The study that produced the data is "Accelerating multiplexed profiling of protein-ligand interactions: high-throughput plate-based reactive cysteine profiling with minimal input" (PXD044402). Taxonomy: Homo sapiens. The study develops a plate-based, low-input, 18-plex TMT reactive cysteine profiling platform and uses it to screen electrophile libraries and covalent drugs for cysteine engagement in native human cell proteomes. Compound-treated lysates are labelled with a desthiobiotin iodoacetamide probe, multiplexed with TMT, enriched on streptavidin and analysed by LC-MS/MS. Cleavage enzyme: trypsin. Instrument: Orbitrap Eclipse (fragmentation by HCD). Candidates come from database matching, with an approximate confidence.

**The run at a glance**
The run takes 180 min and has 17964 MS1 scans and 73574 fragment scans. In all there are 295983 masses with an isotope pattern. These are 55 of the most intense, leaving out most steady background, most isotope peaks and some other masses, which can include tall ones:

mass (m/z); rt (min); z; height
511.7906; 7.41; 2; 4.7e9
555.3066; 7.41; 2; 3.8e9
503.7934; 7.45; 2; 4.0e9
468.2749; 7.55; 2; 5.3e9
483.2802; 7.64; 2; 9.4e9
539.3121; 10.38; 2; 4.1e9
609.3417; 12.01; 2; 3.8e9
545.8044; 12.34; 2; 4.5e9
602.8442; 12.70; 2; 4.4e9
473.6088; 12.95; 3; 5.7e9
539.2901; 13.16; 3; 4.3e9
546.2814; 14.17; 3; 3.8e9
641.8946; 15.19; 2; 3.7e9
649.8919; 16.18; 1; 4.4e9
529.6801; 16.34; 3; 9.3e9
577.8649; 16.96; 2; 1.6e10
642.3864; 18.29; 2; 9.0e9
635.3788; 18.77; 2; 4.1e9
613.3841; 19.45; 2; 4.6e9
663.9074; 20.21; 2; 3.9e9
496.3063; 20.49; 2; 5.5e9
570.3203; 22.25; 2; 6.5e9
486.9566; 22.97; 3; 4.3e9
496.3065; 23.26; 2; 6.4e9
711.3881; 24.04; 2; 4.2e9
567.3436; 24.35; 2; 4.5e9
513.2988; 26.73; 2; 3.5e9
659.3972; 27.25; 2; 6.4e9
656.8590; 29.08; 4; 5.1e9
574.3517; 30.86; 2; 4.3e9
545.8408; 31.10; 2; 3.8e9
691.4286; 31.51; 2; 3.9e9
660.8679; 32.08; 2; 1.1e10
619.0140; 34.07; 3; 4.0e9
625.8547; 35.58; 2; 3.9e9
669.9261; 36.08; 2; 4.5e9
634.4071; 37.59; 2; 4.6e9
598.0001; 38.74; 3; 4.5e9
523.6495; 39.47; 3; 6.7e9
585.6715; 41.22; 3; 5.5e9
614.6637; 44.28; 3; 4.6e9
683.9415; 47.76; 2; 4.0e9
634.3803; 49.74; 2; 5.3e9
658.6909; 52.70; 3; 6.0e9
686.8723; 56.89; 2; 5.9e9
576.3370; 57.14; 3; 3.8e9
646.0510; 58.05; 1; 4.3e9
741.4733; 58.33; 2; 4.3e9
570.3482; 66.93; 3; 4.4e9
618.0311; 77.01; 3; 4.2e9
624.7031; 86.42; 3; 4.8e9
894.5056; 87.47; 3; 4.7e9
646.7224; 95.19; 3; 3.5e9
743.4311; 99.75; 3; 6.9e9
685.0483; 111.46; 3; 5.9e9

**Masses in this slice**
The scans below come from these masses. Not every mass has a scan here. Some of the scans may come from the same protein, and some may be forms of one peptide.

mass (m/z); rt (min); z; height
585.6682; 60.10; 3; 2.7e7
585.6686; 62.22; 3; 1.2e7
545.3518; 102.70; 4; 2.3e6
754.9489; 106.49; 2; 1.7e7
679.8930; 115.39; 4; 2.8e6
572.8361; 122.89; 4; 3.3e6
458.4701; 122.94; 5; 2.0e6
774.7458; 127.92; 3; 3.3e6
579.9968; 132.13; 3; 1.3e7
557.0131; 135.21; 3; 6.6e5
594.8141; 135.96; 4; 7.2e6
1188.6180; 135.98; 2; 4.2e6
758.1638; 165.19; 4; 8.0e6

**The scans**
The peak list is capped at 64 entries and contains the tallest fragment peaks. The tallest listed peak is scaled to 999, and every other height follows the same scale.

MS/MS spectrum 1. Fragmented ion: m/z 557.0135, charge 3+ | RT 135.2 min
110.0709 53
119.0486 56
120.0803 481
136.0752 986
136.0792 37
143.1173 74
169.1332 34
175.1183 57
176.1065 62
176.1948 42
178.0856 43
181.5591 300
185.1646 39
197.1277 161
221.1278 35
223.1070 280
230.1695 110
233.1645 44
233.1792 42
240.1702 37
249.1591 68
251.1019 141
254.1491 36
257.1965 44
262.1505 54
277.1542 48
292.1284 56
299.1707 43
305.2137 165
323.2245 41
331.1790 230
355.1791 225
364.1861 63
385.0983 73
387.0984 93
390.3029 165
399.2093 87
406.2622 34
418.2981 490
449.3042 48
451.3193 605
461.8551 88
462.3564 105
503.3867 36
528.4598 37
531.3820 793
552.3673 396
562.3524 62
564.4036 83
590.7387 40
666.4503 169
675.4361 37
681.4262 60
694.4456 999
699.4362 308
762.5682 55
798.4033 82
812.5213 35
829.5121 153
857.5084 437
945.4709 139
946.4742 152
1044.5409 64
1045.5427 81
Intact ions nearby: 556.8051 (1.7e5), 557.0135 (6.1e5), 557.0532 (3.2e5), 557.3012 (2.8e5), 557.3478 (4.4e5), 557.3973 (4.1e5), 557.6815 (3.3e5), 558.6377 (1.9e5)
Ranked matches: {"(tmtpro)-ILYYIFTK(tmtpro)": 0.99}
Source protein: Leukocyte receptor cluster member 8 (LENG8, Q96PV6)
Marked peaks:
120.0803  imm. F
136.0752  imm. Y
249.1591  int. LY-28
277.1542  int. LY
305.2137  cleaved tag
390.3029  a1
418.2981  b1
451.3193  y1
503.3867  a2
531.3820  b2
552.3673  y2
666.4503  a3
681.4262  y3-18
694.4456  b3
699.4362  y3
812.5213  y4
829.5121  a4
857.5084  b4

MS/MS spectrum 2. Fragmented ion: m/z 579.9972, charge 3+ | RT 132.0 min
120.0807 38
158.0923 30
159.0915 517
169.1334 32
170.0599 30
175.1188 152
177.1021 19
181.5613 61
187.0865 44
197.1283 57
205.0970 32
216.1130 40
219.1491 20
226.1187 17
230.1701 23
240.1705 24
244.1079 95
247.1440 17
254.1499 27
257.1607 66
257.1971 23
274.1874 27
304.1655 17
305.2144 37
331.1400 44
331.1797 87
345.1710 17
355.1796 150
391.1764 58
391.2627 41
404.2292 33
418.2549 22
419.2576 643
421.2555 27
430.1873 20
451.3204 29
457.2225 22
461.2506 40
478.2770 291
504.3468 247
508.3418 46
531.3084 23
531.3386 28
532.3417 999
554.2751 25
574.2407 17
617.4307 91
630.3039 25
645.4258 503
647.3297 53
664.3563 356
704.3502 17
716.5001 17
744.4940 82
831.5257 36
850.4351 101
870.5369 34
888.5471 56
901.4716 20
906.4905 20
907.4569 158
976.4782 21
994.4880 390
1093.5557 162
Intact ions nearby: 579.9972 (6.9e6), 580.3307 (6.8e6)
Ranked matches: {"(tmtpro)-NLLVSGWWGFVR": 0.99}
Source protein: Delta(14)-sterol reductase LBR (LBR, Q14739)
Marked peaks:
120.0807  imm. F
158.0923  y1-17
159.0915  imm. W
175.1188  y1
177.1021  int. GF-28
205.0970  int. GF
216.1130  int. GW-28
219.1491  int. FV-28
244.1079  int. GW
247.1440  int. FV
257.1607  y2-17
274.1874  y2
304.1655  int. GFV
305.2144  cleaved tag
331.1400  int. SGW
391.1764  int. WGF
391.2627  a1
404.2292  y3-17
419.2576  b1
421.2555  y3
430.1873  int. GWW
461.2506  y4-17
478.2770  y4
504.3468  a2
532.3417  b2
617.4307  a3
645.4258  b3
647.3297  y5-17
664.3563  y5
716.5001  a4
744.4940  b4
831.5257  b5
850.4351  y6
870.5369  b6-18
888.5471  b6
907.4569  y7
976.4782  y8-18
994.4880  y8
1093.5557  y9

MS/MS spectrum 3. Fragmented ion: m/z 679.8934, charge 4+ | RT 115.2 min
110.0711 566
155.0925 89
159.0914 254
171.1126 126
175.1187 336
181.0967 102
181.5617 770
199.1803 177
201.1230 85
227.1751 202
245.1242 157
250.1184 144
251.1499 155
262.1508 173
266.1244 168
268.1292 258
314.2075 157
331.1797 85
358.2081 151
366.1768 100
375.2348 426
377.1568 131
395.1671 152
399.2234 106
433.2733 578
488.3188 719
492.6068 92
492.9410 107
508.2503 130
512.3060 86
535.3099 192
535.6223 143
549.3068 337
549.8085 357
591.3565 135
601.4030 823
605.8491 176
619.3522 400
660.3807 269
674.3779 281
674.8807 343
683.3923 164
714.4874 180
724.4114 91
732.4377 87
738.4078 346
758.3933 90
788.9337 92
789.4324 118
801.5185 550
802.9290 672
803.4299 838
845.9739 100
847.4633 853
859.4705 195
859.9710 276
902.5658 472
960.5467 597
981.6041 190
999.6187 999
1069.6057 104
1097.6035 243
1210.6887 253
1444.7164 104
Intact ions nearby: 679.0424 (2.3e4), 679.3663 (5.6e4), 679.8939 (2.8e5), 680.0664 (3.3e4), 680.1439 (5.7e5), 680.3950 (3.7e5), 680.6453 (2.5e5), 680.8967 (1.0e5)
Ranked matches: {"(tmtpro)-QWLDLHLHQEIPTSLLILSR": 0.99}
Source protein: Mitochondrial proton/calcium exchanger protein (LETM1, O95202)
Marked peaks:
110.0711  imm. H
159.0914  imm. W
175.1187  y1
199.1803  int. LL-28
201.1230  int. SL
227.1751  int. LL
245.1242  y2-17
251.1499  int. LH
262.1508  y2
266.1244  int. HQ
314.2075  int. SLL
358.2081  y3-17
366.1768  int. DLH
375.2348  y3
377.1568  int. HQE-18
395.1671  int. HQE
399.2234  int. IPTS
433.2733  b1
488.3188  y4
492.6068  b9^3
492.9410  b9^3 iso1
508.2503  int. LHQE
512.3060  int. PTSLL
535.6223  b10^3
549.3068  b6^2
549.8085  b6^2 iso1
591.3565  a2
601.4030  y5
605.8491  b7^2
619.3522  b2
674.3779  b8^2
674.8807  b8^2 iso1
714.4874  y6
732.4377  b3
738.4078  b9^2
801.5185  y7
802.9290  b10^2
803.4299  b10^2 iso1
847.4633  b4
859.4705  b11^2
859.9710  b11^2 iso1
902.5658  y8
960.5467  b5
981.6041  y9-18
999.6187  y9
1069.6057  a6
1097.6035  b6
1210.6887  b7

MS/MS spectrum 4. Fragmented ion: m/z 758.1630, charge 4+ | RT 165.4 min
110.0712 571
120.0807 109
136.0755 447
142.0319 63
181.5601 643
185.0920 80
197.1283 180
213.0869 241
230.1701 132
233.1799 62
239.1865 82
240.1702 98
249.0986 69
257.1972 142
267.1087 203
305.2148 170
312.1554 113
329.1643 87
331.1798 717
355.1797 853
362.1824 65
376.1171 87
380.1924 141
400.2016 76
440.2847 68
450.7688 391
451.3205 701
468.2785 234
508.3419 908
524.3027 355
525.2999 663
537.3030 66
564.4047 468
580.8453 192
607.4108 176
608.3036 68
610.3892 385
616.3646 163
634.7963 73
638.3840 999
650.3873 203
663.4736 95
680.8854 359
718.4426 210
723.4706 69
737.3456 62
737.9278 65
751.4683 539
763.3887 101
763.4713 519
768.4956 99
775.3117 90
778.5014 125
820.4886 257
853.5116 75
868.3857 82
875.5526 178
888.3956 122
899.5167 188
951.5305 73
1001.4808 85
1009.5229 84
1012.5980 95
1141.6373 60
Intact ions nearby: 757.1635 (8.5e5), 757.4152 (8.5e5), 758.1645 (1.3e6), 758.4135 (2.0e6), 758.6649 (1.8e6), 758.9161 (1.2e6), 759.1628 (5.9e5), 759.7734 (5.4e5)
Ranked matches: {"(tmtpro)-MTLLHFLAELC(cam)ENDYPDVLK(tmtpro)": 0.90}
Source protein: Protein diaphanous homolog 1 (DIAPH1, O60610)
Marked peaks:
110.0712  imm. H
120.0807  imm. F
136.0755  imm. Y
305.2148  cleaved tag
312.1554  int. PDV
450.7688  b5^2
451.3205  y1
524.3027  b6^2
537.3030  b2
564.4047  y2
580.8453  b7^2
616.3646  b8^2
650.3873  b3
663.4736  y3
680.8854  b9^2
763.4713  b4
778.5014  y4
875.5526  y5

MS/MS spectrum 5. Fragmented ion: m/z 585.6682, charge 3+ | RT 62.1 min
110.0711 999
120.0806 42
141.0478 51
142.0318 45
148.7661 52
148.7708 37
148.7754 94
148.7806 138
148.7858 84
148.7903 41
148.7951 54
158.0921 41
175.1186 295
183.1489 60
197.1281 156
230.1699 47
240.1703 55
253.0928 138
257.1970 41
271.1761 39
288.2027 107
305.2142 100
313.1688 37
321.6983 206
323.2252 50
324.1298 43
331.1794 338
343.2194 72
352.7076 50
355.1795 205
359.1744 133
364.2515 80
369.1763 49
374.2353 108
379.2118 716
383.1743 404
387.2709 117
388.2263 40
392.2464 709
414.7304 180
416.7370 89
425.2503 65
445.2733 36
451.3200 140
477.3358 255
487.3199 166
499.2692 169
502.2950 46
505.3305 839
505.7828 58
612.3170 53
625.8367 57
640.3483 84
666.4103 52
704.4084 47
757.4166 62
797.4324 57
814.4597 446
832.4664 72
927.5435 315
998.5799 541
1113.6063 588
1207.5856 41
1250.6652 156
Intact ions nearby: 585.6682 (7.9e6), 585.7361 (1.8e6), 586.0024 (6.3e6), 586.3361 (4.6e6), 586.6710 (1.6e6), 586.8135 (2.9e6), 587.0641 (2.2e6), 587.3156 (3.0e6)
Ranked matches: {"(tmtpro)-LSHWLM(ox)LCK(tmtpro)": 0.55, "(tmtpro)-SLHWLM(ox)LCK(tmtpro)": 0.25}
Two adjacent residues could be the other way round.
Source protein: HEAT repeat-containing protein 5B (HEATR5B, Q9P2D3), if the peptide is right
Marked peaks under the best match:
110.0711  imm. H
305.2142  cleaved tag
321.6983  b3^2
414.7304  b4^2
451.3200  y1
477.3358  a2
487.3199  b2-18
505.3305  b2
625.8367  y7^2
797.4324  y4-17
814.4597  y4
927.5435  y5
1113.6063  y6
1250.6652  y7

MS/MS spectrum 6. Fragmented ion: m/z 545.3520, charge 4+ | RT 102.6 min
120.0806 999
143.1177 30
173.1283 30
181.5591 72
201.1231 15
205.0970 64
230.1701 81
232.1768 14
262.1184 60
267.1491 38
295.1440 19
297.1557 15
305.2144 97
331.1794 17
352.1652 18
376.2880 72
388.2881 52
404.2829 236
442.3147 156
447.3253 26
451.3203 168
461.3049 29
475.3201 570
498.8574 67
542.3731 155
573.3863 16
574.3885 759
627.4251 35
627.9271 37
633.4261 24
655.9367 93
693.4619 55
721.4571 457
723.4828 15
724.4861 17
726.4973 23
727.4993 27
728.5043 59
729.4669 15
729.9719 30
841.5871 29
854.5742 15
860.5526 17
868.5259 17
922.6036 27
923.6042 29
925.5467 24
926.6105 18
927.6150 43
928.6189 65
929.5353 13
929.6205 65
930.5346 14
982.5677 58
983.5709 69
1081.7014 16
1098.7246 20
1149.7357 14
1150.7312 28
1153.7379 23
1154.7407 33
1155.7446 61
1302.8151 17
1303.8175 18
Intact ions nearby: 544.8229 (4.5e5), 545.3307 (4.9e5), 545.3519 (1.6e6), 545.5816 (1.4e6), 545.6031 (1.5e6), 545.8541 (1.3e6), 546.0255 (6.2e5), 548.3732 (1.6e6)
Ranked matches: {"(tmtpro)-VAVFFGGLSIK(tmtpro)K(tmtpro)": 0.99}
Source protein: Spliceosome RNA helicase DDX39B (DDX39B, Q13838)
Marked peaks:
120.0806  imm. F
173.1283  int. LS-28
201.1231  int. LS
205.0970  int. FG
262.1184  int. FGG
267.1491  int. FF-28
295.1440  int. FF
305.2144  cleaved tag
352.1652  int. FFG
376.2880  a1
404.2829  b1
442.3147  y2^2
447.3253  a2
451.3203  y1
475.3201  b2
498.8574  y3^2
542.3731  y4^2
574.3885  b3
627.4251  y6^2
627.9271  y6^2 iso1
633.4261  int. SIK(tmtpro)
655.9367  y7^2
693.4619  a4
721.4571  b4
729.4669  y8^2
868.5259  b5
925.5467  b6
982.5677  b7
983.5709  b7 iso1

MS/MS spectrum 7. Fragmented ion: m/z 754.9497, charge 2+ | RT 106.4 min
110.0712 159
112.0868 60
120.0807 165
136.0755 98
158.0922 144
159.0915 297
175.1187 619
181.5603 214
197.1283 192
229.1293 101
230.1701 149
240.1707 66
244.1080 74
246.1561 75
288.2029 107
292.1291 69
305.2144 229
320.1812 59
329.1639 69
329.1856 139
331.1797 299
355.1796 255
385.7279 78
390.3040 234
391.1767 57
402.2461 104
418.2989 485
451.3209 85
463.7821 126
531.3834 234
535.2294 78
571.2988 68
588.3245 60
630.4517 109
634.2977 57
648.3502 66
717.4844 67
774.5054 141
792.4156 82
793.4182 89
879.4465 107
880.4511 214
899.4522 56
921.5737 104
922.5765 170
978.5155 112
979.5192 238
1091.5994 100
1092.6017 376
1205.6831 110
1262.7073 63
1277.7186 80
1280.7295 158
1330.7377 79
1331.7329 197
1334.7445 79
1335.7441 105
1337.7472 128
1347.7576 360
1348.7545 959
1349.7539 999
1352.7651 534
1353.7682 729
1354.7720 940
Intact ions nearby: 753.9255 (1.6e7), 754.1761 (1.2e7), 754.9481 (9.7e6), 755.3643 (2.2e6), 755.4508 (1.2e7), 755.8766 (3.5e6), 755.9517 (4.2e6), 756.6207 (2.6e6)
Ranked matches: {"(tmtpro)-LLVSGFWGVAR": 0.99}
Source protein: 7-dehydrocholesterol reductase (DHCR7, Q9UBM7)
Marked peaks:
112.0868  imm. R-17
120.0807  imm. F
158.0922  y1-17
159.0915  imm. W
175.1187  y1
229.1293  y2-17
246.1561  y2
292.1291  int. SGF
305.2144  cleaved tag
390.3040  a1
391.1767  int. GFW
402.2461  y4
418.2989  b1
531.3834  b2
571.2988  y5-17
588.3245  y5
630.4517  b3
717.4844  b4
774.5054  b5
792.4156  y7
879.4465  y8
921.5737  b6
978.5155  y9
1091.5994  y10

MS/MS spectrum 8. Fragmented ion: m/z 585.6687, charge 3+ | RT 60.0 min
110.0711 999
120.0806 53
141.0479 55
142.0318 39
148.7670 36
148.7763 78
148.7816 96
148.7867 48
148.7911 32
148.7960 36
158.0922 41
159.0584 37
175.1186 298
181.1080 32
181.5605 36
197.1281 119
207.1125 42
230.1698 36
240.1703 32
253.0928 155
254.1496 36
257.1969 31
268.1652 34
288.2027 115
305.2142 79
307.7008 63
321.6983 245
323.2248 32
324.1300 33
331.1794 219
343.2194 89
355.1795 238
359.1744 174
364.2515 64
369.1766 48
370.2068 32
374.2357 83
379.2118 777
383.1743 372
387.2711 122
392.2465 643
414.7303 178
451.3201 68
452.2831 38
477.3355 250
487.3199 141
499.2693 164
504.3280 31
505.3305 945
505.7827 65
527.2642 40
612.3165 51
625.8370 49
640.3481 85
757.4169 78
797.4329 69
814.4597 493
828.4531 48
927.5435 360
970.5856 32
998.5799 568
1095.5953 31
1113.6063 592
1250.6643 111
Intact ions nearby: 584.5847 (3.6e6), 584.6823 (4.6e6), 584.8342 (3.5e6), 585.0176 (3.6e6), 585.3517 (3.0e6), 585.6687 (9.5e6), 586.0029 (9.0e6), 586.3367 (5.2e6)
Ranked matches: {"(tmtpro)-LSHWLM(ox)LCK(tmtpro)": 0.55, "(tmtpro)-SLHWLM(ox)LCK(tmtpro)": 0.25}
Two adjacent residues could be the other way round.
Source protein: HEAT repeat-containing protein 5B (HEATR5B, Q9P2D3), if the peptide is right
Marked peaks under the best match:
110.0711  imm. H
305.2142  cleaved tag
321.6983  b3^2
414.7303  b4^2
451.3201  y1
477.3355  a2
487.3199  b2-18
505.3305  b2
625.8370  y7^2
797.4329  y4-17
814.4597  y4
828.4531  b4
927.5435  y5
1113.6063  y6
1250.6643  y7

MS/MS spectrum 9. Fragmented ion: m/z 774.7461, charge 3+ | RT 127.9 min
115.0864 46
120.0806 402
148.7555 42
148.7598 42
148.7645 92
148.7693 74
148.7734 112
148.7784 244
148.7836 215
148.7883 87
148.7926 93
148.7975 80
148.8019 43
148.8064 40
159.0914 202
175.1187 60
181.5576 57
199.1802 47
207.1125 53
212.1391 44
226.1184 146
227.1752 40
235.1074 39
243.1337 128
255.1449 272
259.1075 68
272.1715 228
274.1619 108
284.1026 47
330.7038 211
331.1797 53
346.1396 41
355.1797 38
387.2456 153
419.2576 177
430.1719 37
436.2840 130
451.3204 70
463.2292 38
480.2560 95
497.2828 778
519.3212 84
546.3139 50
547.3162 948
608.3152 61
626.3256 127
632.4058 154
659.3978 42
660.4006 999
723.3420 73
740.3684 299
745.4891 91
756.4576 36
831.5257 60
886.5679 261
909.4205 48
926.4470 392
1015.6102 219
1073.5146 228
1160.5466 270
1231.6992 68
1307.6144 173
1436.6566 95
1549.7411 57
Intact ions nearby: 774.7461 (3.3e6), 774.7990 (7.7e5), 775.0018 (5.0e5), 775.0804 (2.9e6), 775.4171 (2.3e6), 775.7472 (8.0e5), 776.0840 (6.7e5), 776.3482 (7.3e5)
Ranked matches: {"(tmtpro)-NQLLLEFSFWNEPQPR": 0.99}
Source protein: Protein NipSnap homolog 1 (NIPSNAP1, Q9BPW8)
Marked peaks:
120.0806  imm. F
159.0914  imm. W
175.1187  y1
199.1802  int. LL-28
207.1125  int. FS-28
226.1184  int. PQ
227.1752  int. LL
235.1074  int. FS
243.1337  int. LE
255.1449  y2-17
272.1715  y2
419.2576  b1
430.1719  int. WNE
480.2560  y4-17
497.2828  y4
519.3212  a2
547.3162  b2
608.3152  y5-18
626.3256  y5
632.4058  a3
660.4006  b3
723.3420  y6-17
740.3684  y6
756.4576  b4-17
886.5679  b5
909.4205  y7-17
926.4470  y7
1015.6102  b6
1073.5146  y8
1160.5466  y9
1231.6992  b8-18
1307.6144  y10
1436.6566  y11
1549.7411  y12

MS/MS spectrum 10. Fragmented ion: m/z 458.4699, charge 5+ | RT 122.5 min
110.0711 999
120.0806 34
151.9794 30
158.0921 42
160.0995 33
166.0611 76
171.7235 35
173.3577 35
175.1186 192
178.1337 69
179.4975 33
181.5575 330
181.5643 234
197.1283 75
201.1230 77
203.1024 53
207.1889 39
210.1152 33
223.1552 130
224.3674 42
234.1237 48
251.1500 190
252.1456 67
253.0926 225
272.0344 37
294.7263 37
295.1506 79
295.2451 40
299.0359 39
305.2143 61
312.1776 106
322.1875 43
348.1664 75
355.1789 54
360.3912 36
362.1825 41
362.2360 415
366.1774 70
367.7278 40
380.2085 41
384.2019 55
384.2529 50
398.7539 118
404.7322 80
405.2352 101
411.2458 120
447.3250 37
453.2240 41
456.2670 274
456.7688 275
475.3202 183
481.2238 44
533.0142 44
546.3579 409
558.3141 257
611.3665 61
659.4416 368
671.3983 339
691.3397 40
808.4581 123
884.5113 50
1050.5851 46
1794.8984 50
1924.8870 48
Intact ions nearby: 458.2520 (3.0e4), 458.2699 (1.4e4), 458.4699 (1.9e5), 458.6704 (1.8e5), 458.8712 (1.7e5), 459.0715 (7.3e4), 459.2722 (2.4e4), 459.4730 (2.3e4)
Ranked matches: {"(tmtpro)-GLALHDILTEIHLFVHR": 0.99}
Source protein: Replication factor C subunit 5 (RFC5, P40937)
Marked peaks:
110.0711  imm. H
120.0806  imm. F
158.0921  y1-17
175.1186  y1
223.1552  int. LH-28
251.1500  int. LH
253.0926  int. HD
295.1506  y2-17
305.2143  cleaved tag
312.1776  y2
322.1875  int. ALH
362.2360  b1
366.1774  int. LHD
384.2019  int. FVH
398.7539  b5^2
404.7322  y6^2
411.2458  y3
447.3250  a2
456.2670  b6^2
456.7688  b6^2 iso1
475.3202  b2
546.3579  b3
558.3141  y4
659.4416  b4
671.3983  y5
808.4581  y6
1050.5851  y8

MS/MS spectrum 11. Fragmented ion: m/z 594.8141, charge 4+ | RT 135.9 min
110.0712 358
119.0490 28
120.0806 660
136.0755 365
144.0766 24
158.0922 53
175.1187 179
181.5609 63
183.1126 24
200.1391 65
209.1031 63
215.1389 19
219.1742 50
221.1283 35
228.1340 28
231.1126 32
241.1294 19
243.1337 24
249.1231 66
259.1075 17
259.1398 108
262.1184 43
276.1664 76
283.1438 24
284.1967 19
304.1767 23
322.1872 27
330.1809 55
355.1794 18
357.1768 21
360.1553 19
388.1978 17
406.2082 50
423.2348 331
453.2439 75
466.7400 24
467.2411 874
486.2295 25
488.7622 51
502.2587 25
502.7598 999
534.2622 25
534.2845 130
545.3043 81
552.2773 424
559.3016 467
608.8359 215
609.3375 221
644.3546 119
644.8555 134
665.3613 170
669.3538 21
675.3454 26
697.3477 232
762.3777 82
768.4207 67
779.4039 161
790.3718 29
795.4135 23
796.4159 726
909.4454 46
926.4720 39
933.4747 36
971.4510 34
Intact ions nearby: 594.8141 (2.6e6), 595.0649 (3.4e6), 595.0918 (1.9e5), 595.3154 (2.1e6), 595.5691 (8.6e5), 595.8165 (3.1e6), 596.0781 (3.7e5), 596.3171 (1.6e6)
Ranked matches: {"(tmtpro)-NDYVHALVAYFNIEFTR": 0.99}
Source protein: Protein arginine N-methyltransferase 1 (PRMT1, Q99873)
Marked peaks:
110.0712  imm. H
120.0806  imm. F
136.0755  imm. Y
158.0922  y1-17
175.1187  y1
200.1391  int. NI-28
209.1031  int. HA
215.1389  int. IE-28
221.1283  int. FT-28
228.1340  int. NI
231.1126  int. FT-18
243.1337  int. IE
249.1231  int. FT
259.1398  y2-17
262.1184  int. FN
276.1664  y2
284.1967  int. ALV
322.1872  int. HAL
357.1768  int. NIE
406.2082  y3-17
423.2348  y3
467.2411  b5^2
502.7598  b6^2
534.2622  y4-18
534.2845  b2
552.2773  y4
559.3016  b7^2
608.8359  b8^2
609.3375  b8^2 iso1
644.3546  b9^2
644.8555  b9^2 iso1
665.3613  y5
669.3538  a3
697.3477  b3
762.3777  y6-17
768.4207  a4
779.4039  y6
796.4159  b4
909.4454  y7-17
926.4720  y7
933.4747  b5

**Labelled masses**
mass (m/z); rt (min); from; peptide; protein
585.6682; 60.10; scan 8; (tmtpro)-LSHWLM(ox)LCK(tmtpro) (uncertain); HEATR5B, if the peptide is right
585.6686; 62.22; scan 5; (tmtpro)-LSHWLM(ox)LCK(tmtpro) (uncertain); HEATR5B, if the peptide is right
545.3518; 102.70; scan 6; (tmtpro)-VAVFFGGLSIK(tmtpro)K(tmtpro); DDX39B
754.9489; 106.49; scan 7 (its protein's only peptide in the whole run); (tmtpro)-LLVSGFWGVAR; DHCR7 (rests on one peptide)
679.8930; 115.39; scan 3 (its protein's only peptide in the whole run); (tmtpro)-QWLDLHLHQEIPTSLLILSR; LETM1 (rests on one peptide)
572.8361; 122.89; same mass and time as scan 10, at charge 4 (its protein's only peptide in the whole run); (tmtpro)-GLALHDILTEIHLFVHR; RFC5 (rests on one peptide)
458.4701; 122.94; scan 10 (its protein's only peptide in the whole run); (tmtpro)-GLALHDILTEIHLFVHR; RFC5 (rests on one peptide)
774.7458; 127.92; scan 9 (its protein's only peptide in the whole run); (tmtpro)-NQLLLEFSFWNEPQPR; NIPSNAP1 (rests on one peptide)
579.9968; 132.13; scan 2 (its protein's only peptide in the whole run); (tmtpro)-NLLVSGWWGFVR; LBR (rests on one peptide)
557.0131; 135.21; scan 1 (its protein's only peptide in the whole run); (tmtpro)-ILYYIFTK(tmtpro); LENG8 (rests on one peptide)
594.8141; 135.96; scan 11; (tmtpro)-NDYVHALVAYFNIEFTR; PRMT1
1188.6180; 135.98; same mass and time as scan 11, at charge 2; (tmtpro)-NDYVHALVAYFNIEFTR; PRMT1
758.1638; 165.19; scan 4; (tmtpro)-MTLLHFLAELC(cam)ENDYPDVLK(tmtpro); DIAPH1